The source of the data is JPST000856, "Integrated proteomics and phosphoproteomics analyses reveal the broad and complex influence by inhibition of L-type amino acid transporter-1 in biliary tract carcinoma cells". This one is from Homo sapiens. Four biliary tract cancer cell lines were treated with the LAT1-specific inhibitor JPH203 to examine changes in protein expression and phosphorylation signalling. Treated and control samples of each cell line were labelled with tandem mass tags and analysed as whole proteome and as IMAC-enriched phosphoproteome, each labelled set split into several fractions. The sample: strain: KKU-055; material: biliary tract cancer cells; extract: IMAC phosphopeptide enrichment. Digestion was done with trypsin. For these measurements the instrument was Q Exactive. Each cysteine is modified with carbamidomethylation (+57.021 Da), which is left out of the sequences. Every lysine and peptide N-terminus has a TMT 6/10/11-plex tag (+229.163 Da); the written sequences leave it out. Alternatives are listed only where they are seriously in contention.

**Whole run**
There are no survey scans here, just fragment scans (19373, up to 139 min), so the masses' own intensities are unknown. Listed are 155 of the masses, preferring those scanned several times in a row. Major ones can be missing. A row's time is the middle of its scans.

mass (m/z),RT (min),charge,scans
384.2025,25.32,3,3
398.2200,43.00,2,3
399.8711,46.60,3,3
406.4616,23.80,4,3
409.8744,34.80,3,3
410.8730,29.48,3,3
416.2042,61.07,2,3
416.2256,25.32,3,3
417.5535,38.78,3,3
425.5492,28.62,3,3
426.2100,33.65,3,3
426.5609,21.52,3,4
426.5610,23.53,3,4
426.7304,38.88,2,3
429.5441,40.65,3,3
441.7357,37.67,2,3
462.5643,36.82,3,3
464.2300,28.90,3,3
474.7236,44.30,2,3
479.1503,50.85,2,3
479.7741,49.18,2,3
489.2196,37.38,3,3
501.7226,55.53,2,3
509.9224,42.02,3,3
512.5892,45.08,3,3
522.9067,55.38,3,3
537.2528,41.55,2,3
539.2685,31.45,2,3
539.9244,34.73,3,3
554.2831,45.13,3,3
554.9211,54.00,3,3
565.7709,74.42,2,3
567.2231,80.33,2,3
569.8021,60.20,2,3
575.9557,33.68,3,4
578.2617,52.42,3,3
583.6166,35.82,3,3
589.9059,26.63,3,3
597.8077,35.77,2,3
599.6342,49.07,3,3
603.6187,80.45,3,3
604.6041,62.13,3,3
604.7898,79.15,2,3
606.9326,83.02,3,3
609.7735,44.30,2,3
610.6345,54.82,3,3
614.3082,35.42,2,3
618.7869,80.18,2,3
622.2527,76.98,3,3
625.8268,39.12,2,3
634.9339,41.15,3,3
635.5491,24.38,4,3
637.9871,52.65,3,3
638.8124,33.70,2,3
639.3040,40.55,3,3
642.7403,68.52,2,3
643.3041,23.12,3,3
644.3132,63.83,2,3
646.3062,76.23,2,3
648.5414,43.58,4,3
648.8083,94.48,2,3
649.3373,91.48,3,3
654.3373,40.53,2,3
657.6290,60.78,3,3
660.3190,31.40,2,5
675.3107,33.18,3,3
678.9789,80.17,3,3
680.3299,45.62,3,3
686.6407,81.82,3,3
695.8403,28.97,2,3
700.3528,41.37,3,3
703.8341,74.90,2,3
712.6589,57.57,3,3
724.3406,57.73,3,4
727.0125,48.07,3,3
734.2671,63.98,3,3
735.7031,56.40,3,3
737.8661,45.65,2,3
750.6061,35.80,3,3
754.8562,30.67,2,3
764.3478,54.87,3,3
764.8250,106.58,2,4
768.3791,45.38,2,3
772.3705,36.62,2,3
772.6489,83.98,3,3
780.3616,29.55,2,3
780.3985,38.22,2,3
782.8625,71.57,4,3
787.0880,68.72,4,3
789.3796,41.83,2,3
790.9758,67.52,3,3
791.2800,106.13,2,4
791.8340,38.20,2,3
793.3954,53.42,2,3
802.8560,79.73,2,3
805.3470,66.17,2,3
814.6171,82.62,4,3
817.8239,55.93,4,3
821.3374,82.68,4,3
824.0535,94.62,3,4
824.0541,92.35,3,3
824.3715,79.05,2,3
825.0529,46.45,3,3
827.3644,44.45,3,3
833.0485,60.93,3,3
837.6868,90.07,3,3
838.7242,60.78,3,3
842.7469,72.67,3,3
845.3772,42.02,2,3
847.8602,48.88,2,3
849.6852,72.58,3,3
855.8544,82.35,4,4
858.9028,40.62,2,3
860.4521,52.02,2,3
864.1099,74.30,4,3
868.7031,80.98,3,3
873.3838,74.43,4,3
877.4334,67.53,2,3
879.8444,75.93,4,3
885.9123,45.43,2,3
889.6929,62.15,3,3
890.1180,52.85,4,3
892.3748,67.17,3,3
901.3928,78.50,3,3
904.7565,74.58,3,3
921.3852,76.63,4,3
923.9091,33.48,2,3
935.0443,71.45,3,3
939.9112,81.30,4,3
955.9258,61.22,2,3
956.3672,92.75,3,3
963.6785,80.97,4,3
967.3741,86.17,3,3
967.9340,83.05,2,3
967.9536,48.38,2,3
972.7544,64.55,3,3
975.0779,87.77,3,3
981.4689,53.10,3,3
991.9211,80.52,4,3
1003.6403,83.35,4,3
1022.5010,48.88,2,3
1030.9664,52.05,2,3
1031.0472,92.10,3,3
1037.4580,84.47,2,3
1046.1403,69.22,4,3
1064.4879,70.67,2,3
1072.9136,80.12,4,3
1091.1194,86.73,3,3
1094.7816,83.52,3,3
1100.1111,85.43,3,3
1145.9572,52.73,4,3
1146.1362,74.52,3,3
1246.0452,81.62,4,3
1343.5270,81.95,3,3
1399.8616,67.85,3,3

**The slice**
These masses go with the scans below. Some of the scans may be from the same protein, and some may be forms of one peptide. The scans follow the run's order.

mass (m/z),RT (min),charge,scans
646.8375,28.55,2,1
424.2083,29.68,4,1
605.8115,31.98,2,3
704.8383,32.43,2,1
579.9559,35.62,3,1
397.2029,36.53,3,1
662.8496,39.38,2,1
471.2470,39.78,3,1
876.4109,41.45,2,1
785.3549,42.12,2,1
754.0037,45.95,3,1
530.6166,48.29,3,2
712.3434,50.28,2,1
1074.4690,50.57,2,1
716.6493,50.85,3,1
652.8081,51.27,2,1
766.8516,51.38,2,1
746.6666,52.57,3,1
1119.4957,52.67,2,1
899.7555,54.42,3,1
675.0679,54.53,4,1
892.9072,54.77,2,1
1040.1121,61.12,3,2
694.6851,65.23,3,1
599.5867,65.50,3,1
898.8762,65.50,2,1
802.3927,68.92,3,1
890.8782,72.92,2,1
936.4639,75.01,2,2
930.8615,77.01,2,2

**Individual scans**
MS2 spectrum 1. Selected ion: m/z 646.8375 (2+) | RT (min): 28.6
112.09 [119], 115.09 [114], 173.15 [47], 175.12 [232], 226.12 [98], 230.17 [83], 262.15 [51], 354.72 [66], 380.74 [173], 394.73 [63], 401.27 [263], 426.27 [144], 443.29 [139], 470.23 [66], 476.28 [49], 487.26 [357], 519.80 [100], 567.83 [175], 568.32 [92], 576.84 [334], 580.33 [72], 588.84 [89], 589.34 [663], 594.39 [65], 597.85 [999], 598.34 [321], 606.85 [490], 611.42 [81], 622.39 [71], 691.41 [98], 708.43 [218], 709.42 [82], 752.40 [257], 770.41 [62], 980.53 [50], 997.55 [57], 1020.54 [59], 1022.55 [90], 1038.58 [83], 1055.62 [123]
Matched peaks:
| m/z | ion |
|---|---|
| 175.12 | y1 |
| 262.15 | y2 |
| 487.26 | y4 |
| 443.29 | b2 |
| 470.23 | y4-NH3 |
| 752.40 | y7-H3PO4 |
| 426.27 | b2-NH3 |
| 622.39 | b4-NH3 |
| 708.43 | b5-H3PO4 |
| 354.72 | b5-H3PO4++ |
| 597.85 | precursor-H3PO4++ |
| 112.09 | immonium R-NH3 |
| 230.17 | cleaved tag |
Putative peptide: GRPVS[Phospho]PQSR
ID confidence: 99%
Other possibilities: none

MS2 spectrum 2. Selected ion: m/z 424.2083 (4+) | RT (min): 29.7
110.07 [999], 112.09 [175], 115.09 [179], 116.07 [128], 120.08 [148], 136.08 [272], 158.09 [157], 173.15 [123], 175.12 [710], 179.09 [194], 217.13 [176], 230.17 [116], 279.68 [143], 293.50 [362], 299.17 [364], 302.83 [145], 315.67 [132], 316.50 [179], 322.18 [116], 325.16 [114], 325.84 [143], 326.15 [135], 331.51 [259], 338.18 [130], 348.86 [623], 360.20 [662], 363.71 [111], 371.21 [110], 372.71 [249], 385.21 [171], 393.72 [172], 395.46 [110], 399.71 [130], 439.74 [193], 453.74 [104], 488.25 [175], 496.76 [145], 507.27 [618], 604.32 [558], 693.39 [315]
Matched peaks:
| m/z | ion |
|---|---|
| 175.12 | y1 |
| 360.20 | y3 |
| 507.27 | y4 |
| 604.32 | y5 |
| 315.67 | b3++ |
| 393.72 | b4++ |
| 158.09 | y1-NH3 |
| 385.21 | b4-NH3++ |
| 453.74 | b5-NH3++ |
| 496.76 | b6-H3PO4++ |
| 399.71 | precursor-H3PO4++++ |
| 110.07 | immonium H |
| 112.09 | immonium R-NH3 |
| 120.08 | immonium F |
| 230.17 | cleaved tag |
Putative peptide: ERDRHS[Phospho]PFGQR
ID confidence: 99%
Other possibilities: none

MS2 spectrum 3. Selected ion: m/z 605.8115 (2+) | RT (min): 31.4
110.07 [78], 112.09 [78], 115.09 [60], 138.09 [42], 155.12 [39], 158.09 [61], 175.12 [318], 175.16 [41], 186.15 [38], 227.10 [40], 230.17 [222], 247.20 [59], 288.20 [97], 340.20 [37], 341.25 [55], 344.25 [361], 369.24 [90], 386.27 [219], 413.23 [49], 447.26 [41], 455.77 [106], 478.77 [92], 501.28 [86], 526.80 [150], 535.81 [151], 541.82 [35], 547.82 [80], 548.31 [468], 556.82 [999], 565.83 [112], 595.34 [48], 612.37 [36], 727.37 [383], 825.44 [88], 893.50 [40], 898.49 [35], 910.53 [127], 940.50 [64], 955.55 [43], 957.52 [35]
Matched peaks:
| m/z | ion |
|---|---|
| 175.12 | y1 |
| 288.20 | y2 |
| 386.27 | b1 |
| 612.37 | b3 |
| 158.09 | y1-NH3 |
| 501.28 | y5-H3PO4 |
| 727.37 | y7-H3PO4 |
| 595.34 | b3-NH3 |
| 825.44 | b6-H3PO4 |
| 413.23 | b6-H3PO4++ |
| 556.82 | precursor-H3PO4++ |
| 227.10 | int PE |
| 112.09 | immonium R-NH3 |
| 230.17 | cleaved tag |
Putative peptide: RPESGS[Phospho]IR
ID confidence: 75%
Other possibilities: RPES[Phospho]GSIR (20%)

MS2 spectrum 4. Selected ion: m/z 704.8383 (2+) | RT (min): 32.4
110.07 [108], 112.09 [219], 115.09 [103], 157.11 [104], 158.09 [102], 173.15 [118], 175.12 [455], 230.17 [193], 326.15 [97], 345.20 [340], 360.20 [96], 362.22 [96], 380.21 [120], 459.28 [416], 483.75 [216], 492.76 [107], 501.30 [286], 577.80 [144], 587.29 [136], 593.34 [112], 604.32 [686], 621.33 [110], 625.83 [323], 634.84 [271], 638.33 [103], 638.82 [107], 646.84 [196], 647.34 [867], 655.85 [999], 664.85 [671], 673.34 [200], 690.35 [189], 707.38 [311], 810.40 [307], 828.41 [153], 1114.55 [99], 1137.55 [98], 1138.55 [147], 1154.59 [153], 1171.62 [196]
Relative to scan 2, this peptide measures about 285.14 Da lighter. Recurring here: scan 2's y1, y3 and y5.
Matched peaks:
| m/z | ion |
|---|---|
| 175.12 | y1 |
| 360.20 | y3 |
| 604.32 | y5 |
| 345.20 | b1 |
| 501.30 | b2 |
| 157.11 | y1-H2O |
| 158.09 | y1-NH3 |
| 587.29 | y5-NH3 |
| 673.34 | y6-H3PO4 |
| 810.40 | y7-H3PO4 |
| 483.75 | y8-H3PO4++ |
| 621.33 | b3-NH3 |
| 707.38 | b4-H3PO4 |
| 655.85 | precursor-H3PO4++ |
| 110.07 | immonium H |
| 112.09 | immonium R-NH3 |
| 230.17 | cleaved tag |
Putative peptide: DRHS[Phospho]PFGQR
ID confidence: 99%
Other possibilities: none

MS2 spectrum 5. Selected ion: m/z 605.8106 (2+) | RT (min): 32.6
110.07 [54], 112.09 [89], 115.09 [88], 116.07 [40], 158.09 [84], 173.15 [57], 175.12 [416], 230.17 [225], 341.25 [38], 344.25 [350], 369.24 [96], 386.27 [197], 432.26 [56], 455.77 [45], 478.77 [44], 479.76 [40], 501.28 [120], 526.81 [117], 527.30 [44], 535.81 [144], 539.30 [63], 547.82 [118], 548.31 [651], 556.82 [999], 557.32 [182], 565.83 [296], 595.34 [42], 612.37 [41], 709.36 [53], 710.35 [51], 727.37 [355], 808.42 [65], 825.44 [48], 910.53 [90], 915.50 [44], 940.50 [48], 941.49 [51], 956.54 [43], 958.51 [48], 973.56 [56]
Matched peaks:
| m/z | ion |
|---|---|
| 175.12 | y1 |
| 432.26 | y4 |
| 386.27 | b1 |
| 612.37 | b3 |
| 158.09 | y1-NH3 |
| 501.28 | y5-H3PO4 |
| 727.37 | y7-H3PO4 |
| 595.34 | b3-NH3 |
| 825.44 | b6-H3PO4 |
| 556.82 | precursor-H3PO4++ |
| 112.09 | immonium R-NH3 |
| 230.17 | cleaved tag |
Putative peptide: RPES[Phospho]GSIR
ID confidence: 90%
Other possibilities: RPESGS[Phospho]IR (5%)

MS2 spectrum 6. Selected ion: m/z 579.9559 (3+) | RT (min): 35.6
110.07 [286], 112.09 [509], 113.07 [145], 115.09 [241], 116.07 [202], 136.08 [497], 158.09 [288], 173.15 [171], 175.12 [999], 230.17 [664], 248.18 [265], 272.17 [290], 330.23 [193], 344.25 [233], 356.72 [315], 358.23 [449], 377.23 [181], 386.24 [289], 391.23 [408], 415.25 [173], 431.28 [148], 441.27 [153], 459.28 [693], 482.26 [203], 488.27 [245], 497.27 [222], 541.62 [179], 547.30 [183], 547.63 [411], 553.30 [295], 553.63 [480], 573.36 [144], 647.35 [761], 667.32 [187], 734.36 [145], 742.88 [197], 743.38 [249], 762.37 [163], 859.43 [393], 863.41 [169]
Matched peaks:
| m/z | ion |
|---|---|
| 175.12 | y1 |
| 647.35 | y6 |
| 762.37 | y7 |
| 859.43 | y8 |
| 358.23 | b1 |
| 459.28 | b2 |
| 356.72 | b4++ |
| 158.09 | y1-NH3 |
| 441.27 | b2-H2O |
| 391.23 | b5-H3PO4++ |
| 497.27 | b7-H3PO4++ |
| 330.23 | a1 |
| 431.28 | a2 |
| 547.30 | precursor-H3PO4+++ |
| 112.09 | immonium R-NH3 |
| 230.17 | cleaved tag |
Putative peptide: QTPRS[Phospho]PDSTANVR
ID confidence: 90%
Other possibilities: QT[Phospho]PRSPDSTANVR (5%)

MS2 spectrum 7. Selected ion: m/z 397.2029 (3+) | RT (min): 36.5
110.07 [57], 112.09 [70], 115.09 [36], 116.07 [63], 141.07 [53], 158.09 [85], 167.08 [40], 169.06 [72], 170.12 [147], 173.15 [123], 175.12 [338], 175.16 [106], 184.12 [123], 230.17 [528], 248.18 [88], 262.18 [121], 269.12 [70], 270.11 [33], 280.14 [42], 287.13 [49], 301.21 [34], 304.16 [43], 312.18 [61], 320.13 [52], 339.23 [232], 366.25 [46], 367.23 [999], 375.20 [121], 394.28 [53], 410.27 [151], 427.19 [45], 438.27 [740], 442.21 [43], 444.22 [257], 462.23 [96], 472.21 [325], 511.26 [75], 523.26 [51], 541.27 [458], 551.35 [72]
Matched peaks:
| m/z | ion |
|---|---|
| 175.12 | y1 |
| 304.16 | y2 |
| 375.20 | y3 |
| 320.13 | y5++ |
| 367.23 | b1 |
| 184.12 | b1++ |
| 438.27 | b2 |
| 551.35 | b3 |
| 158.09 | y1-NH3 |
| 287.13 | y2-NH3 |
| 444.22 | y4-H3PO4 |
| 541.27 | y5-H3PO4 |
| 339.23 | a1 |
| 410.27 | a2 |
| 110.07 | immonium H |
| 112.09 | immonium R-NH3 |
| 230.17 | cleaved tag |
Putative peptide: HAIPS[Phospho]AER
ID confidence: 99%
Other possibilities: none

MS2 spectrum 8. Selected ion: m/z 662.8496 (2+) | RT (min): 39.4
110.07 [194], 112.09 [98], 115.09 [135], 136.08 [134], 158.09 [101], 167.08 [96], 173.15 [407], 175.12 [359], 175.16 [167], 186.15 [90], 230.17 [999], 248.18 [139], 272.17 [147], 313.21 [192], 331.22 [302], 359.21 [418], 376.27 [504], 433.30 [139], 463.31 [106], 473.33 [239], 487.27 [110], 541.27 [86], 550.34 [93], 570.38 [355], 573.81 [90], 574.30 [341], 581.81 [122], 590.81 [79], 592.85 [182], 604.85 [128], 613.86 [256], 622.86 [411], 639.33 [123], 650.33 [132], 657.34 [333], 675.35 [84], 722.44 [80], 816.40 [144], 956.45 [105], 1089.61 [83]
Matched peaks:
| m/z | ion |
|---|---|
| 376.27 | y1 |
| 473.33 | y2 |
| 570.38 | y3 |
| 359.21 | b1 |
| 487.27 | b2 |
| 574.30 | b3 |
| 657.34 | b4-H3PO4 |
| 331.22 | a1 |
| 613.86 | precursor-H3PO4++ |
| 230.17 | cleaved tag |
Putative peptide: EQST[Phospho]PPK
ID confidence: 98%
Other possibilities: none

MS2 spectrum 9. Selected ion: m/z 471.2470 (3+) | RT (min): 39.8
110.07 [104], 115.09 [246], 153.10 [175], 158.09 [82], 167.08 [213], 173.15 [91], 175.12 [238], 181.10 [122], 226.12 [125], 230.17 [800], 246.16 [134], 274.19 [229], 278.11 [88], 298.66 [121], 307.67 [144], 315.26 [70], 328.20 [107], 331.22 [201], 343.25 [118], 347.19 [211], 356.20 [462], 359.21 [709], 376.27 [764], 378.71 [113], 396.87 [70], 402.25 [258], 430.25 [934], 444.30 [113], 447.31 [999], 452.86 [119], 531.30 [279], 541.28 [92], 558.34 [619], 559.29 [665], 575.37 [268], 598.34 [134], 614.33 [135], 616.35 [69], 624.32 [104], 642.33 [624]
Matched peaks:
| m/z | ion |
|---|---|
| 376.27 | y1 |
| 447.31 | y2 |
| 575.37 | y3 |
| 359.21 | b1 |
| 430.25 | b2 |
| 559.29 | b3 |
| 558.34 | y3-NH3 |
| 328.20 | y4-NH3++ |
| 541.28 | b3-H2O |
| 642.33 | b4-H3PO4 |
| 331.22 | a1 |
| 402.25 | a2 |
| 531.30 | a3 |
| 226.12 | int PQ |
| 230.17 | cleaved tag |
Putative peptide: EAET[Phospho]PQAK
ID confidence: 99%
Other possibilities: none

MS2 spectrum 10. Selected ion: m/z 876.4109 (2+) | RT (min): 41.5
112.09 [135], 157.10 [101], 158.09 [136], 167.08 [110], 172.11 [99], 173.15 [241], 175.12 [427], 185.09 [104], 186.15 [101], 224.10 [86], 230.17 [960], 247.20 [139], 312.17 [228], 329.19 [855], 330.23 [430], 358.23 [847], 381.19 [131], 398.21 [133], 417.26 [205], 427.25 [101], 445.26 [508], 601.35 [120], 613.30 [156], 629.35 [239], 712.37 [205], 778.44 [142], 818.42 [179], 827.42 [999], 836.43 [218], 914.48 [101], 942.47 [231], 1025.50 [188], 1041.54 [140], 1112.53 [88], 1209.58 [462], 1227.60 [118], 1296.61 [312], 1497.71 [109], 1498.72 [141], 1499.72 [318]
Matched peaks:
| m/z | ion |
|---|---|
| 175.12 | y1 |
| 329.19 | y3 |
| 358.23 | b1 |
| 445.26 | b2 |
| 629.35 | b4 |
| 942.47 | b7 |
| 1041.54 | b8 |
| 158.09 | y1-NH3 |
| 312.17 | y3-NH3 |
| 398.21 | y4-H3PO4 |
| 613.30 | y6-H3PO4 |
| 712.37 | y7-H3PO4 |
| 1025.50 | y10-H3PO4 |
| 1112.53 | y11-H3PO4 |
| 1209.58 | y12-H3PO4 |
| 1296.61 | y13-H3PO4 |
| 427.25 | b2-H2O |
| 330.23 | a1 |
| 417.26 | a2 |
| 601.35 | a4 |
| 914.48 | a7 |
| 827.42 | precursor-H3PO4++ |
| 157.10 | int SP-CO |
| 167.08 | int SP-H2O |
| 185.09 | int SP |
| 112.09 | immonium R-NH3 |
| 230.17 | cleaved tag |
Putative peptide: QSPSPSEVSQS[Phospho]PGR
ID confidence: 98%
Other possibilities: none

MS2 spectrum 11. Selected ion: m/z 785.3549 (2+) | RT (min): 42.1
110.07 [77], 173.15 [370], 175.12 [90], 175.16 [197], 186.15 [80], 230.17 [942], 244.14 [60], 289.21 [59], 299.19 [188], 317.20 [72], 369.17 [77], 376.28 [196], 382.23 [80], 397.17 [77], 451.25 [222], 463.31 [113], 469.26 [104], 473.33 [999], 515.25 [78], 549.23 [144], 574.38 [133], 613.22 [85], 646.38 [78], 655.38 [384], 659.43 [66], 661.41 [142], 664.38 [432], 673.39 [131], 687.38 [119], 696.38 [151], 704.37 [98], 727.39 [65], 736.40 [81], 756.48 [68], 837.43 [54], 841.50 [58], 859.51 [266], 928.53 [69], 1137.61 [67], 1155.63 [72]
Matched peaks:
| m/z | ion |
|---|---|
| 376.28 | y1 |
| 473.33 | y2 |
| 574.38 | y3 |
| 661.41 | y4 |
| 859.51 | y6 |
| 397.17 | b1 |
| 841.50 | y6-H2O |
| 928.53 | y7-H3PO4 |
| 613.22 | b3-H3PO4 |
| 369.17 | a1 |
| 230.17 | cleaved tag |
Putative peptide: S[Phospho]M[Oxidation]S[Phospho]PTSTPK
ID confidence: 99%
Other possibilities: none

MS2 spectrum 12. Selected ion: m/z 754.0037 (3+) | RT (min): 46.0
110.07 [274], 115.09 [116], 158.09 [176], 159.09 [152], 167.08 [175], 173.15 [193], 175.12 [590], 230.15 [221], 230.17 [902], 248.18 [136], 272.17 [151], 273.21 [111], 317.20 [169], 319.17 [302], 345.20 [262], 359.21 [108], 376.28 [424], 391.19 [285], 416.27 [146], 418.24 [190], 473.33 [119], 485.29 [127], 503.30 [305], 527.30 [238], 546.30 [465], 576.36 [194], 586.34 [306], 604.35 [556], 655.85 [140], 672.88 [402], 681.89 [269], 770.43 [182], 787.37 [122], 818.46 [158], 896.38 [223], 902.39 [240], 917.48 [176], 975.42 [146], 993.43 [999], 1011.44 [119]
Matched peaks:
| m/z | ion |
|---|---|
| 175.12 | y1 |
| 319.17 | y3 |
| 418.24 | y4 |
| 546.30 | y6 |
| 317.20 | b1 |
| 416.27 | b2 |
| 503.30 | b3 |
| 604.35 | b4 |
| 917.48 | b7 |
| 158.09 | y1-NH3 |
| 787.37 | y9-H3PO4 |
| 902.39 | y10-H3PO4 |
| 485.29 | b3-H2O |
| 586.34 | b4-H2O |
| 770.43 | b6-H2O |
| 576.36 | a4 |
| 230.17 | cleaved tag |
Putative peptide: SVSTPSEAGSQDS[Phospho]GDGAVGSR
ID confidence: 98%
Other possibilities: none

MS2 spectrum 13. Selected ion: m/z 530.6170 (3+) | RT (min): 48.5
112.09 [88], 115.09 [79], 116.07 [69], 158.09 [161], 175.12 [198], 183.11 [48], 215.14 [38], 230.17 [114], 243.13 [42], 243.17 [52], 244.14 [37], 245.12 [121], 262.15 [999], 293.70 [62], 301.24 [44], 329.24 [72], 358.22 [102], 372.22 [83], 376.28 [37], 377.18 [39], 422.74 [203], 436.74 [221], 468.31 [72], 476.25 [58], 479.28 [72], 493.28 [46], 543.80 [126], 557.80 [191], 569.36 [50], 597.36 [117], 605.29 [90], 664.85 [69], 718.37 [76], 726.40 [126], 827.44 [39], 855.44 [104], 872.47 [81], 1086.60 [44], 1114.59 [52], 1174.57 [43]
Matched peaks:
| m/z | ion |
|---|---|
| 175.12 | y1 |
| 262.15 | y2 |
| 377.18 | y3 |
| 476.25 | y4 |
| 605.29 | y5 |
| 718.37 | y6 |
| 329.24 | b1 |
| 243.17 | b2++ |
| 372.22 | b4++ |
| 872.47 | b5 |
| 436.74 | b5++ |
| 493.28 | b6++ |
| 1114.59 | b7 |
| 557.80 | b7++ |
| 664.85 | b9++ |
| 158.09 | y1-NH3 |
| 244.14 | y2-H2O |
| 245.12 | y2-NH3 |
| 468.31 | b2-NH3 |
| 597.36 | b3-NH3 |
| 726.40 | b4-NH3 |
| 855.44 | b5-NH3 |
| 301.24 | a1 |
| 1086.60 | a7 |
| 215.14 | int EI-CO |
| 243.13 | int EI |
| 112.09 | immonium R-NH3 |
| 230.17 | cleaved tag |
Putative peptide: VREEEIEVDSR
ID confidence: 99%
Other possibilities: none

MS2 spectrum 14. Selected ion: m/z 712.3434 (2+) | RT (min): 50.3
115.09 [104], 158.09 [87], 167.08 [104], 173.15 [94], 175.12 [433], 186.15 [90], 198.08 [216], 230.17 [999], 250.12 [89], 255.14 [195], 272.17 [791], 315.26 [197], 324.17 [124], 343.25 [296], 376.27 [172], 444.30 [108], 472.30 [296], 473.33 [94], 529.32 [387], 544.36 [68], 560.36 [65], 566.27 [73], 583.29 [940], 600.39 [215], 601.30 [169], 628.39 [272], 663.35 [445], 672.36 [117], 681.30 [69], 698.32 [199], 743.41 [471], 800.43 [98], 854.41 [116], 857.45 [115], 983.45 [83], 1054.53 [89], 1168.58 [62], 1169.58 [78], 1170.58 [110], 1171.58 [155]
Matched peaks:
| m/z | ion |
|---|---|
| 175.12 | y1 |
| 272.17 | y2 |
| 343.25 | b1 |
| 472.30 | b2 |
| 529.32 | b3 |
| 628.39 | b4 |
| 743.41 | b5 |
| 800.43 | b6 |
| 857.45 | b7 |
| 158.09 | y1-NH3 |
| 255.14 | y2-NH3 |
| 583.29 | y6-H3PO4 |
| 698.32 | y7-H3PO4 |
| 854.41 | y9-H3PO4 |
| 983.45 | y10-H3PO4 |
| 1054.53 | b9-H3PO4 |
| 315.26 | a1 |
| 444.30 | a2 |
| 600.39 | a4 |
| 663.35 | precursor-H3PO4++ |
| 230.17 | cleaved tag |
Putative peptide: LEGVDGGQS[Phospho]PR
ID confidence: 99%
Other possibilities: none

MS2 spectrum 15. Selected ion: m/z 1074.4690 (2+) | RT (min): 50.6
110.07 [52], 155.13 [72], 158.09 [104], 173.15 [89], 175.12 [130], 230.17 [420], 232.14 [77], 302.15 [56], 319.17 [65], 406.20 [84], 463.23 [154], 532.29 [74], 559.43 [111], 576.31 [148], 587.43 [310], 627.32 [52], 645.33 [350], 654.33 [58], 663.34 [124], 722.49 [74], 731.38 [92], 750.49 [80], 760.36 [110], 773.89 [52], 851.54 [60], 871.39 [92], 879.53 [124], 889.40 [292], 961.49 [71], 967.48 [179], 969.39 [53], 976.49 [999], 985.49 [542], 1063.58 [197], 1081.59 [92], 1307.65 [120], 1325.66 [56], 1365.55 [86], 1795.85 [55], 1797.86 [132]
Matched peaks:
| m/z | ion |
|---|---|
| 175.12 | y1 |
| 232.14 | y2 |
| 319.17 | y3 |
| 406.20 | y4 |
| 463.23 | y5 |
| 576.31 | y6 |
| 587.43 | b1 |
| 750.49 | b2 |
| 879.53 | b3 |
| 158.09 | y1-NH3 |
| 302.15 | y3-NH3 |
| 645.33 | y7-H3PO4 |
| 760.36 | y8-H3PO4 |
| 889.40 | y9-H3PO4 |
| 1063.58 | b5-H3PO4 |
| 1307.65 | b7-H3PO4 |
| 654.33 | b7-H3PO4++ |
| 559.43 | a1 |
| 722.49 | a2 |
| 851.54 | a3 |
| 230.17 | cleaved tag |
Putative peptide: KYES[Phospho]DEDS[Phospho]LGSSGR
ID confidence: 99%
Other possibilities: none

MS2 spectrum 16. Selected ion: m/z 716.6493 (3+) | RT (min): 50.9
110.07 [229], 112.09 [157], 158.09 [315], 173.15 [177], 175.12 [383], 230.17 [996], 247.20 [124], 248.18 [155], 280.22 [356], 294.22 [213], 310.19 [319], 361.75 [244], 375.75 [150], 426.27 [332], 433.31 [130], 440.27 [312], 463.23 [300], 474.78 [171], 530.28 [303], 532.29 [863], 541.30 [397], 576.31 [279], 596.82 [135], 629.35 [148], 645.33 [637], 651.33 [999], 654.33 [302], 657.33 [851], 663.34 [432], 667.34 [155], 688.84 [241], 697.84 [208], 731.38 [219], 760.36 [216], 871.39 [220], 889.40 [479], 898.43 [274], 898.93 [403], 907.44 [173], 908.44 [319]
Same neutral mass as scan 15, in a different charge state and at about the same time. Recurring here: that scan's y1, y5 and y6.
Matched peaks:
| m/z | ion |
|---|---|
| 175.12 | y1 |
| 463.23 | y5 |
| 576.31 | y6 |
| 294.22 | b1++ |
| 375.75 | b2++ |
| 440.27 | b3++ |
| 158.09 | y1-NH3 |
| 645.33 | y7-H3PO4 |
| 760.36 | y8-H3PO4 |
| 889.40 | y9-H3PO4 |
| 474.78 | b4-H3PO4++ |
| 532.29 | b5-H3PO4++ |
| 596.82 | b6-H3PO4++ |
| 654.33 | b7-H3PO4++ |
| 112.09 | immonium R-NH3 |
| 230.17 | cleaved tag |
Putative peptide: KYES[Phospho]DEDS[Phospho]LGSSGR
ID confidence: 98%
Other possibilities: none

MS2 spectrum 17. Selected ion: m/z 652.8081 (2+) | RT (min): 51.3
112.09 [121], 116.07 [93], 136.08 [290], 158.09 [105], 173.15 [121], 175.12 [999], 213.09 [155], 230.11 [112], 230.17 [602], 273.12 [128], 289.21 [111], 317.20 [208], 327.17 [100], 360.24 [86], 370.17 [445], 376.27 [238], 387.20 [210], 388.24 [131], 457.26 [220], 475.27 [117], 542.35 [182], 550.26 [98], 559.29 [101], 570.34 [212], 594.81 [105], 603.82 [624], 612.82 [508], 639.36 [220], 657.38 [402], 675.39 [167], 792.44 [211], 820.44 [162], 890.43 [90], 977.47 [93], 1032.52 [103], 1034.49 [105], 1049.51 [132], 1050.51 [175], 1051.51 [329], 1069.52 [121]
Matched peaks:
| m/z | ion |
|---|---|
| 175.12 | y1 |
| 387.20 | y3 |
| 550.26 | y4 |
| 317.20 | b1 |
| 388.24 | b2 |
| 475.27 | b3 |
| 158.09 | y1-NH3 |
| 273.12 | y2-NH3 |
| 370.17 | y3-NH3 |
| 890.43 | y8-H3PO4 |
| 457.26 | b3-H2O |
| 570.34 | b4-H2O |
| 657.38 | b5-H3PO4 |
| 820.44 | b6-H3PO4 |
| 1032.52 | b8-H3PO4 |
| 289.21 | a1 |
| 360.24 | a2 |
| 603.82 | precursor-H3PO4++ |
| 213.09 | int PD |
| 112.09 | immonium R-NH3 |
| 136.08 | immonium Y |
| 230.17 | cleaved tag |
Putative peptide: SASLS[Phospho]YPDR
ID confidence: 90%
Other possibilities: SAS[Phospho]LSYPDR (5%)

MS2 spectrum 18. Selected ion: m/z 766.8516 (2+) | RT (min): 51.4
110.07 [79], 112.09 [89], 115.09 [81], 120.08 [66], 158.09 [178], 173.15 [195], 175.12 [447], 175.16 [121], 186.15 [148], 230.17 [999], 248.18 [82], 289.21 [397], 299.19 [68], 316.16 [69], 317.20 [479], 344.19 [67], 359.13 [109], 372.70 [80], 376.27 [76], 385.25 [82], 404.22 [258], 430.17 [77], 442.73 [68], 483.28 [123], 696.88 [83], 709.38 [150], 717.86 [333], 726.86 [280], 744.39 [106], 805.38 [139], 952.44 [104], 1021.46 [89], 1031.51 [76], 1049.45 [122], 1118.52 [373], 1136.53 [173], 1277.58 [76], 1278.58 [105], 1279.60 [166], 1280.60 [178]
Matched peaks:
| m/z | ion |
|---|---|
| 175.12 | y1 |
| 404.22 | y4 |
| 805.38 | y9 |
| 952.44 | y10 |
| 317.20 | b1 |
| 158.09 | y1-NH3 |
| 316.16 | y3-NH3 |
| 1021.46 | y11-H3PO4 |
| 1118.52 | y12-H3PO4 |
| 483.28 | b3-H3PO4 |
| 744.39 | b6-H3PO4 |
| 1031.51 | b9-H3PO4 |
| 289.21 | a1 |
| 717.86 | precursor-H3PO4++ |
| 112.09 | immonium R-NH3 |
| 120.08 | immonium F |
| 230.17 | cleaved tag |
Putative peptide: SPS[Phospho]FGGASEASAR
ID confidence: 90%
Other possibilities: S[Phospho]PSFGGASEASAR (10%)

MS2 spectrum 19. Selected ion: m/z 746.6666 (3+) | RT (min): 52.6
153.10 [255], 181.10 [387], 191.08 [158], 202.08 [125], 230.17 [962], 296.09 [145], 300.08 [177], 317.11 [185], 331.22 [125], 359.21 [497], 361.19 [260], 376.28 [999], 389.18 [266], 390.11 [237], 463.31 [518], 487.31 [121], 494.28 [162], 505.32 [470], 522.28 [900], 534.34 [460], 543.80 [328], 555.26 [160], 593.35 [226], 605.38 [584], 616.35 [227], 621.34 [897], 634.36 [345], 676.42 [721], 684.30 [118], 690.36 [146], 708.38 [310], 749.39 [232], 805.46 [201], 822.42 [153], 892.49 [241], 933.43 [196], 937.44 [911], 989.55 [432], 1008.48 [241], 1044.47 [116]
Matched peaks:
| m/z | ion |
|---|---|
| 376.28 | y1 |
| 505.32 | y2 |
| 634.36 | y3 |
| 749.39 | y4 |
| 359.21 | b1 |
| 522.28 | b2 |
| 621.34 | b3 |
| 708.38 | b4 |
| 822.42 | b5 |
| 937.44 | b6 |
| 1008.48 | b7 |
| 487.31 | y2-H2O |
| 616.35 | y3-H2O |
| 933.43 | y6-H3PO4 |
| 690.36 | b4-H2O |
| 331.22 | a1 |
| 494.28 | a2 |
| 593.35 | a3 |
| 202.08 | int SN |
| 317.11 | int SND |
| 230.17 | cleaved tag |
Putative peptide: EYVSNDAAQS[Phospho]DDEEK
ID confidence: 99%
Other possibilities: none

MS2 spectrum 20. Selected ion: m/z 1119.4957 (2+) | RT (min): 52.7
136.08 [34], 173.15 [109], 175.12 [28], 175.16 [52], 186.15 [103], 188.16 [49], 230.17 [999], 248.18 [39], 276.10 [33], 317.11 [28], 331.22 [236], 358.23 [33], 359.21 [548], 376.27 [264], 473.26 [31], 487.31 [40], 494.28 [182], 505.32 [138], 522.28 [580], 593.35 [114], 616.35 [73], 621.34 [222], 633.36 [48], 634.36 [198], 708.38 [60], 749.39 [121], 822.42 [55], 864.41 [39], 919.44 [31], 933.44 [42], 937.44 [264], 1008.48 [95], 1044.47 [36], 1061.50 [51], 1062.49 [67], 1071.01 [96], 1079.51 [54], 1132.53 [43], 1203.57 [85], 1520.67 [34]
The same neutral mass as scan 19, at another charge and at about the same time. Recurring here: scan 19's b4, b5, b6, b7, y1, y2, y3 and y4.
Matched peaks:
| m/z | ion |
|---|---|
| 376.27 | y1 |
| 505.32 | y2 |
| 634.36 | y3 |
| 749.39 | y4 |
| 864.41 | y5 |
| 359.21 | b1 |
| 522.28 | b2 |
| 621.34 | b3 |
| 708.38 | b4 |
| 822.42 | b5 |
| 937.44 | b6 |
| 1008.48 | b7 |
| 1079.51 | b8 |
| 487.31 | y2-H2O |
| 616.35 | y3-H2O |
| 933.44 | y6-H3PO4 |
| 1132.53 | y8-H3PO4 |
| 1203.57 | y9-H3PO4 |
| 919.44 | b6-H2O |
| 1061.50 | b8-H2O |
| 1062.49 | b8-NH3 |
| 331.22 | a1 |
| 494.28 | a2 |
| 593.35 | a3 |
| 317.11 | int SND |
| 136.08 | immonium Y |
| 230.17 | cleaved tag |
Putative peptide: EYVSNDAAQS[Phospho]DDEEK
ID confidence: 99%
Other possibilities: none

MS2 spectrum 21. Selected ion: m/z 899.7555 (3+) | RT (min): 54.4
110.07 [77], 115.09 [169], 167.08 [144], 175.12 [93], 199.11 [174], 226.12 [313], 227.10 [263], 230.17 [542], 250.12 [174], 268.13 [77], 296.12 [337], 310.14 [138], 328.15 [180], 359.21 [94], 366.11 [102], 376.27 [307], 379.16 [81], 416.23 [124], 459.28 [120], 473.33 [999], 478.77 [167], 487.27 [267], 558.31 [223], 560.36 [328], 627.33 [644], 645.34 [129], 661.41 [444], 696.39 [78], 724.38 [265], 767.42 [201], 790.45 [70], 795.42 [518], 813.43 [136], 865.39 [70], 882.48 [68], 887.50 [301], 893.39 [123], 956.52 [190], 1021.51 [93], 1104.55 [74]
Matched peaks:
| m/z | ion |
|---|---|
| 376.27 | y1 |
| 473.33 | y2 |
| 560.36 | y3 |
| 661.41 | y4 |
| 790.45 | y5 |
| 887.50 | y6 |
| 359.21 | b1 |
| 416.23 | b2 |
| 487.27 | b3 |
| 558.31 | b4 |
| 645.34 | b5 |
| 813.43 | b7 |
| 956.52 | y7-H3PO4 |
| 478.77 | y7-H3PO4++ |
| 627.33 | b5-H2O |
| 724.38 | b6-H2O |
| 795.42 | b7-H2O |
| 1021.51 | b9-H2O |
| 459.28 | a3 |
| 199.11 | int PT |
| 226.12 | int PQ |
| 227.10 | int PE |
| 310.14 | int PET-H2O |
| 328.15 | int PET |
| 366.11 | int PTS[Phospho] |
| 230.17 | cleaved tag |
Putative peptide: EGAASPAPET[Phospho]PQPTS[Phospho]PETSPK
ID confidence: 70%
Other possibilities: EGAAS[Phospho]PAPETPQPTS[Phospho]PETSPK (20%)

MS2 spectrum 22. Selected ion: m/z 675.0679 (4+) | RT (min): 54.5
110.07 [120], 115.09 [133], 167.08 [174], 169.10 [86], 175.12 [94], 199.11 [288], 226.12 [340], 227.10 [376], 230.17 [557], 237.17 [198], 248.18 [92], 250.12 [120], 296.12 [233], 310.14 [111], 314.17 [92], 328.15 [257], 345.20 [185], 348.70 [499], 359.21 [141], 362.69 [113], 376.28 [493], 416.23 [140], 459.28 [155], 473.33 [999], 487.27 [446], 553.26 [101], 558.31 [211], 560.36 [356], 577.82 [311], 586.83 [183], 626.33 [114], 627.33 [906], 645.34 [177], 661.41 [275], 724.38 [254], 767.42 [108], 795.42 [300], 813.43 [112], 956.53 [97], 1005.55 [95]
Matched peaks:
| m/z | ion |
|---|---|
| 376.28 | y1 |
| 473.33 | y2 |
| 237.17 | y2++ |
| 560.36 | y3 |
| 661.41 | y4 |
| 359.21 | b1 |
| 416.23 | b2 |
| 487.27 | b3 |
| 558.31 | b4 |
| 645.34 | b5 |
| 813.43 | b7 |
| 956.53 | y7-H3PO4 |
| 577.82 | y9-H3PO4++ |
| 627.33 | b5-H2O |
| 724.38 | b6-H2O |
| 795.42 | b7-H2O |
| 459.28 | a3 |
| 169.10 | int PA |
| 199.11 | int PT |
| 226.12 | int PQ |
| 227.10 | int PE |
| 310.14 | int PET-H2O |
| 328.15 | int PET |
| 230.17 | cleaved tag |
Putative peptide: EGAASPAPET[Phospho]PQPTS[Phospho]PETSPK
ID confidence: 60%
Other possibilities: EGAAS[Phospho]PAPETPQPTS[Phospho]PETSPK (20%); EGAAS[Phospho]PAPET[Phospho]PQPTSPETSPK (5%)

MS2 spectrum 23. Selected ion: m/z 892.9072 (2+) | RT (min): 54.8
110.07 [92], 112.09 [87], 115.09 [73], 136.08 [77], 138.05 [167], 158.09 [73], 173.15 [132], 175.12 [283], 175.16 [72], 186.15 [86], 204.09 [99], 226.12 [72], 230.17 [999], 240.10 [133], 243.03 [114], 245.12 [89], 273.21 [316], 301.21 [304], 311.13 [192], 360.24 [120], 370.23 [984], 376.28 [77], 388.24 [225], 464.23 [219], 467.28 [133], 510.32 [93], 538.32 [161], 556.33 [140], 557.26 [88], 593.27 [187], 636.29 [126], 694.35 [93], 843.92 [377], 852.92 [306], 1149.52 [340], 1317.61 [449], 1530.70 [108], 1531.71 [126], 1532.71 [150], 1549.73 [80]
Matched peaks:
| m/z | ion |
|---|---|
| 1149.52 | y11 |
| 1317.61 | y13 |
| 636.29 | b4 |
| 1532.71 | b13 |
| 370.23 | b2-H3PO4 |
| 538.32 | b4-H3PO4 |
| 843.92 | precursor-H3PO4++ |
| 226.12 | int APG |
| 110.07 | immonium H |
| 112.09 | immonium R-NH3 |
| 230.17 | cleaved tag |
Putative peptide: S[Phospho]AAPPS[Phospho]GPPRAPGPH
ID confidence: 50%
Other possibilities: S[Phospho]APAPS[Phospho]GPPRAPGPH (10%); none of these (40%)

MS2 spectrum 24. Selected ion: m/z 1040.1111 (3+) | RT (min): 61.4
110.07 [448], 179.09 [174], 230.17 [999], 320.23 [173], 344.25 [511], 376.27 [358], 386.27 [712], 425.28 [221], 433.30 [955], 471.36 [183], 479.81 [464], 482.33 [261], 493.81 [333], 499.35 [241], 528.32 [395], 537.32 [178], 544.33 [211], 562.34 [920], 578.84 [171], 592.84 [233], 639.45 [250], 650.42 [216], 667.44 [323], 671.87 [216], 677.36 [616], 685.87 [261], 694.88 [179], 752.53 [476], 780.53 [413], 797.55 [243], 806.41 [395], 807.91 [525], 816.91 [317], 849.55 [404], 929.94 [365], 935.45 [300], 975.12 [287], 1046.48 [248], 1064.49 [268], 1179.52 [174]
Matched peaks:
| m/z | ion |
|---|---|
| 376.27 | y1 |
| 433.30 | y2 |
| 562.34 | y3 |
| 677.36 | y4 |
| 806.41 | y5 |
| 935.45 | y6 |
| 1064.49 | y7 |
| 1179.52 | y8 |
| 386.27 | b1 |
| 499.35 | b2 |
| 667.44 | b4 |
| 780.53 | b5 |
| 544.33 | y3-H2O |
| 1046.48 | y7-H2O |
| 482.33 | b2-NH3 |
| 650.42 | b4-NH3 |
| 849.55 | b6-H3PO4 |
| 425.28 | b6-H3PO4++ |
| 493.81 | b7-H3PO4++ |
| 471.36 | a2 |
| 639.45 | a4 |
| 752.53 | a5 |
| 110.07 | immonium H |
| 230.17 | cleaved tag |
Putative peptide: RLPALS[Phospho]HS[Phospho]EGEEDEDEEEDEGK
ID confidence: 99%
Other possibilities: none

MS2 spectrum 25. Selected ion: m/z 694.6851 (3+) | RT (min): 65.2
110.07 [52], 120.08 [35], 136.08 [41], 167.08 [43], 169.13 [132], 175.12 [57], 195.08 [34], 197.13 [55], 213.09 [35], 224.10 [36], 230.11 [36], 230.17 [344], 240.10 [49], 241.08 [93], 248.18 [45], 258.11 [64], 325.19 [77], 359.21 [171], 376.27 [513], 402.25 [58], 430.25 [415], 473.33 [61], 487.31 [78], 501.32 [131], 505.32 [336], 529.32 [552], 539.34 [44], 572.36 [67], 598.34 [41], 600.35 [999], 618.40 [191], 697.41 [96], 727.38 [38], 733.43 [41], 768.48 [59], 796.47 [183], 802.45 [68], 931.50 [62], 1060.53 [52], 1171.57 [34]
Matched peaks:
| m/z | ion |
|---|---|
| 376.27 | y1 |
| 505.32 | y2 |
| 618.40 | y3 |
| 733.43 | y4 |
| 359.21 | b1 |
| 430.25 | b2 |
| 529.32 | b3 |
| 600.35 | b4 |
| 697.41 | b5 |
| 796.47 | b6 |
| 487.31 | y2-H2O |
| 802.45 | y5-H3PO4 |
| 931.50 | y6-H3PO4 |
| 1060.53 | y7-H3PO4 |
| 402.25 | a2 |
| 501.32 | a3 |
| 572.36 | a4 |
| 768.48 | a6 |
| 169.13 | int PV-CO |
| 197.13 | int PV |
| 230.11 | int QE-CO |
| 240.10 | int QE-H2O |
| 258.11 | int QE |
| 325.19 | int PVQ |
| 230.17 | cleaved tag |
Putative peptide: EAVAPVQEES[Phospho]DLEK
ID confidence: 99%
Other possibilities: none

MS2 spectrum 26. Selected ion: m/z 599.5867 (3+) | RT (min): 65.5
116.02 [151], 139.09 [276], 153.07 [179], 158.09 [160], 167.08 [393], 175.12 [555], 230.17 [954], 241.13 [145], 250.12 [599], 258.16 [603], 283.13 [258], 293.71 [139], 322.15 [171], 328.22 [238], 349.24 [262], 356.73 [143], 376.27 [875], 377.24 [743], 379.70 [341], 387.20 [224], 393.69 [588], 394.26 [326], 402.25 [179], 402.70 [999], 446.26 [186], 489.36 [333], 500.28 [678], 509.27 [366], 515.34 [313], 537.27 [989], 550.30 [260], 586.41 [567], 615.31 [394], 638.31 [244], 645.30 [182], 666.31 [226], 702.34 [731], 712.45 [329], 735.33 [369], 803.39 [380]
Matched peaks:
| m/z | ion |
|---|---|
| 175.12 | y1 |
| 322.15 | y2 |
| 377.24 | b1 |
| 537.27 | b2 |
| 666.31 | b3 |
| 158.09 | y1-NH3 |
| 258.16 | y2-CH4SO |
| 153.07 | y2-NH3++ |
| 387.20 | y3-CH4SO |
| 500.28 | y4-CH4SO |
| 615.31 | y5-CH4SO |
| 702.34 | y6-CH4SO |
| 803.39 | y7-CH4SO |
| 735.33 | b4-H3PO4 |
| 349.24 | a1 |
| 509.27 | a2 |
| 638.31 | a3 |
| 230.17 | cleaved tag |
Putative peptide: FCES[Phospho]PTSDLEM[Oxidation]R
ID confidence: 85%
Other possibilities: FCESPTS[Phospho]DLEM[Oxidation]R (5%)

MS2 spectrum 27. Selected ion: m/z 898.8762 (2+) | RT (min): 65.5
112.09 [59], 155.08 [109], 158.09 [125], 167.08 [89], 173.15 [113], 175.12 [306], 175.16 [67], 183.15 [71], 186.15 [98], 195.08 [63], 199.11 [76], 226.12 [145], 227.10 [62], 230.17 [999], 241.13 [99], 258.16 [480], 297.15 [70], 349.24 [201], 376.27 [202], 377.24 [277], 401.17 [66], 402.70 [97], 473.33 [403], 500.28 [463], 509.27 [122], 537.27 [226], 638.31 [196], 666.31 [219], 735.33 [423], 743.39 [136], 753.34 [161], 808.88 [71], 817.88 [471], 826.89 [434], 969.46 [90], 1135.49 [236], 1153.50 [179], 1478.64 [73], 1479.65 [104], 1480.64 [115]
The same neutral mass as scan 26, at another charge and at about the same time. A modification may sit on another residue here, which would move the fragments between the two sites. The peaks in common include scan 26's b1, b2, b3 and y1.
Matched peaks:
| m/z | ion |
|---|---|
| 175.12 | y1 |
| 377.24 | b1 |
| 537.27 | b2 |
| 666.31 | b3 |
| 753.34 | b4 |
| 158.09 | y1-NH3 |
| 258.16 | y2-CH4SO |
| 500.28 | y4-CH4SO |
| 735.33 | b4-H2O |
| 1135.49 | b8-H3PO4 |
| 349.24 | a1 |
| 509.27 | a2 |
| 638.31 | a3 |
| 112.09 | immonium R-NH3 |
| 230.17 | cleaved tag |
Putative peptide: FCESPTS[Phospho]DLEM[Oxidation]R
ID confidence: 55%
Other possibilities: FCESPT[Phospho]SDLEM[Oxidation]R (35%); FCES[Phospho]PTSDLEM[Oxidation]R (10%)

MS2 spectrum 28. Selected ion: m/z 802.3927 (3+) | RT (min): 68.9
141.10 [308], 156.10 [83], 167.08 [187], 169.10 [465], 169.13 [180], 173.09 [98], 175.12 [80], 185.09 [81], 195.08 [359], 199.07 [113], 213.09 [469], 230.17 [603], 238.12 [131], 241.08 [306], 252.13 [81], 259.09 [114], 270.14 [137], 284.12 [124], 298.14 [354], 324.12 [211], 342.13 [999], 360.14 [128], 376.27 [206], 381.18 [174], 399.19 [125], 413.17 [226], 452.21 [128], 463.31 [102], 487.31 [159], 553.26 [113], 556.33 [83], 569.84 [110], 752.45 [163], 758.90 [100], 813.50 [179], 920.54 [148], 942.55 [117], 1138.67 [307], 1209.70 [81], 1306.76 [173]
Matched peaks: no assignments
Putative peptide: no peptide assigned

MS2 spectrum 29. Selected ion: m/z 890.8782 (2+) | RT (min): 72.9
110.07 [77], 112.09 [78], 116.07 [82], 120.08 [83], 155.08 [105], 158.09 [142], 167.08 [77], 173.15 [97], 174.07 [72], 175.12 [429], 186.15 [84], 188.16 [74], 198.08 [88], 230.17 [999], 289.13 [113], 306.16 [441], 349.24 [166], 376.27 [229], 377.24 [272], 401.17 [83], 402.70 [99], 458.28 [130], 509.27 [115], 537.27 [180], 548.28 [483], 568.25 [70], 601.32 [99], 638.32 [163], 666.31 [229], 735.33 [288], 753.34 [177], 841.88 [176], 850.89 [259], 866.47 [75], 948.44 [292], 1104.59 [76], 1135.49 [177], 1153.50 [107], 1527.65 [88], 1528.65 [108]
Compared with scan 26, the neutral mass is about 16.00 Da lighter. The peaks in common include that scan's b1, b2, b3 and y1. Shifted by that mass: that scan's y2 to 306.16.
Matched peaks:
| m/z | ion |
|---|---|
| 175.12 | y1 |
| 306.16 | y2 |
| 548.28 | y4 |
| 948.44 | y8 |
| 377.24 | b1 |
| 537.27 | b2 |
| 666.31 | b3 |
| 158.09 | y1-NH3 |
| 289.13 | y2-NH3 |
| 735.33 | b4-H3PO4 |
| 1135.49 | b8-H3PO4 |
| 349.24 | a1 |
| 509.27 | a2 |
| 638.32 | a3 |
| 841.88 | precursor-H3PO4++ |
| 401.17 | int PTSD |
| 112.09 | immonium R-NH3 |
| 120.08 | immonium F |
| 230.17 | cleaved tag |
Putative peptide: FCES[Phospho]PTSDLEMR
ID confidence: 85%
Other possibilities: FCESPTS[Phospho]DLEMR (5%); FCESPT[Phospho]SDLEMR (5%)

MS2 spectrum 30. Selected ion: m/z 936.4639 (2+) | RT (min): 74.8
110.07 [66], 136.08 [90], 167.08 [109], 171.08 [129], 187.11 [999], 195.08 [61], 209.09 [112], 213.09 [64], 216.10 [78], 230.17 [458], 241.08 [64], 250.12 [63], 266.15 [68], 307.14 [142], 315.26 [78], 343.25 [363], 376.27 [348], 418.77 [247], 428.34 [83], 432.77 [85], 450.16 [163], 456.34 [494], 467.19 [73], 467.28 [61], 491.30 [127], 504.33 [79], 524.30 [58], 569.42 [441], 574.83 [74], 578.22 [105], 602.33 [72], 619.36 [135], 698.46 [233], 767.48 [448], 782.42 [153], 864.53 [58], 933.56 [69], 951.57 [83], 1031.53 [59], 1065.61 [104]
Matched peaks: no assignments
Putative peptide: none found

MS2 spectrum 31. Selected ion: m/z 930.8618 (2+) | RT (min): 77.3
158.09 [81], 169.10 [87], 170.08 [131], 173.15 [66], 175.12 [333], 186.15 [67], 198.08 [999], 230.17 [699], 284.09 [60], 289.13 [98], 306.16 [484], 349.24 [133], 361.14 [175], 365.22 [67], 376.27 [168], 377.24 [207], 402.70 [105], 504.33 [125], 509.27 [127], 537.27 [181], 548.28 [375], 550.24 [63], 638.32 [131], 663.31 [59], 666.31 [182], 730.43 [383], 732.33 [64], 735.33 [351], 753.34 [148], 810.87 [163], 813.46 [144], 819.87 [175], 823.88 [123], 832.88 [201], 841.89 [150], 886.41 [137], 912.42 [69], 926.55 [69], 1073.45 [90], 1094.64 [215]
Compared with scan 29, this peptide measures about 79.97 Da heavier. The peaks in common include scan 29's b1, b2, b3, y1, y2 and y4.
Matched peaks:
| m/z | ion |
|---|---|
| 175.12 | y1 |
| 306.16 | y2 |
| 548.28 | y4 |
| 663.31 | y5 |
| 377.24 | b1 |
| 537.27 | b2 |
| 666.31 | b3 |
| 753.34 | b4 |
| 158.09 | y1-NH3 |
| 289.13 | y2-NH3 |
| 732.33 | y6-H3PO4 |
| 735.33 | b4-H2O |
| 349.24 | a1 |
| 509.27 | a2 |
| 638.32 | a3 |
| 230.17 | cleaved tag |
Putative peptide: FCESPT[Phospho]S[Phospho]DLEMR
ID confidence: 65%
Other possibilities: FCES[Phospho]PTS[Phospho]DLEMR (30%)

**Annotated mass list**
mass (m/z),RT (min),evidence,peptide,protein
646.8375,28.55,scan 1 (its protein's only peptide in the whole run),GRPVS[Phospho]PQSR,TANC1 (rests on one peptide)
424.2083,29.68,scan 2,ERDRHS[Phospho]PFGQR,ZNF608
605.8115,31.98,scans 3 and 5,RPES[Phospho]GSIR (site uncertain),SRGAP2
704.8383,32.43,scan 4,DRHS[Phospho]PFGQR,ZNF608
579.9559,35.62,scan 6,QTPRS[Phospho]PDSTANVR (site uncertain),SRGAP2 (or a close relative)
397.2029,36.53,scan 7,HAIPS[Phospho]AER,LARP4B
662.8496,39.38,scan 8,EQST[Phospho]PPK,LARP4B
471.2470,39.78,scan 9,EAET[Phospho]PQAK,NOLC1
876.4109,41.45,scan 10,QSPSPSEVSQS[Phospho]PGR,BRPF1
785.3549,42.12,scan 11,S[Phospho]M[Oxidation]S[Phospho]PTSTPK,PCF11
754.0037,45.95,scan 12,SVSTPSEAGSQDS[Phospho]GDGAVGSR,DYNC1I2
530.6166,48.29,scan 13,VREEEIEVDSR,NOLC1
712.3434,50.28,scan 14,LEGVDGGQS[Phospho]PR,EEF2K
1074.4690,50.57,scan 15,KYES[Phospho]DEDS[Phospho]LGSSGR,EEF2K
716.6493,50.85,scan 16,KYES[Phospho]DEDS[Phospho]LGSSGR,EEF2K
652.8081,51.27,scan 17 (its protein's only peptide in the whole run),SASLS[Phospho]YPDR (site uncertain),CNNM4 (rests on one peptide)
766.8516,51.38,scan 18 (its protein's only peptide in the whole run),SPS[Phospho]FGGASEASAR (site uncertain),TRAPPC12 (rests on one peptide)
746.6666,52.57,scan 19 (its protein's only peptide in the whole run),EYVSNDAAQS[Phospho]DDEEK,WDR44 (rests on one peptide)
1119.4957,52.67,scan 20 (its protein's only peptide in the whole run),EYVSNDAAQS[Phospho]DDEEK,WDR44 (rests on one peptide)
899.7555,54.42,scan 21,EGAASPAPET[Phospho]PQPTS[Phospho]PETSPK (site uncertain),CCDC9
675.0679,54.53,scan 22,EGAASPAPET[Phospho]PQPTS[Phospho]PETSPK (site uncertain),CCDC9
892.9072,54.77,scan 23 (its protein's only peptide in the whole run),S[Phospho]AAPPS[Phospho]GPPRAPGPH (uncertain),"FMNL3, if the peptide is right (rests on one peptide)"
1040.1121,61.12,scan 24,RLPALS[Phospho]HS[Phospho]EGEEDEDEEEDEGK,BRPF1
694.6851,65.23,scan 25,EAVAPVQEES[Phospho]DLEK,DYNC1I2
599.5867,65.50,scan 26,FCES[Phospho]PTSDLEM[Oxidation]R (site uncertain),ZNF608
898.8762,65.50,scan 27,FCESPTS[Phospho]DLEM[Oxidation]R (site uncertain),ZNF608
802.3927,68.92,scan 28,not assigned,-
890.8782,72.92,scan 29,FCES[Phospho]PTSDLEMR (site uncertain),ZNF608
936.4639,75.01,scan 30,not assigned,-
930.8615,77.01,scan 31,FCESPT[Phospho]S[Phospho]DLEMR (site uncertain),ZNF608

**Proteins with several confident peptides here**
- Scans 2, 4, 26, 27, 29 and 31: 3 peptides of Zinc finger protein 608 (ZNF608, Q9ULD9). These scans cover residues 418-429 and 1448-1458 of its 1512 residues.
- Scans 3, 5 and 6: 2 peptides of SLIT-ROBO Rho GTPase-activating protein 2 (SRGAP2, O75044). These scans cover residues 202-214 and 840-847 of its 1071 residues. 1 of the peptides could also come from a close relative.
- Scans 7 and 8: 2 peptides of La-related protein 4B (LARP4B, Q92615). These scans cover residues 420-427 and 729-735 of its 738 residues.
- Scans 9 and 13: 2 peptides of Nucleolar and coiled-body phosphoprotein 1 (NOLC1, Q14978). These scans cover residues 594-601 and 628-638 of its 699 residues.
- Scans 10 and 24: 2 peptides of Peregrin (BRPF1, P55201). These scans cover residues 74-87 and 455-476 of its 1214 residues.
- Scans 12 and 25: 2 peptides of Cytoplasmic dynein 1 intermediate chain 2 (DYNC1I2, Q13409). These scans cover residues 42-55 and 92-112 of its 638 residues.
- Scans 14, 15 and 16: 2 peptides of Eukaryotic elongation factor 2 kinase (EEF2K, O00418). These scans cover residues 10-20 and 467-480 of its 725 residues.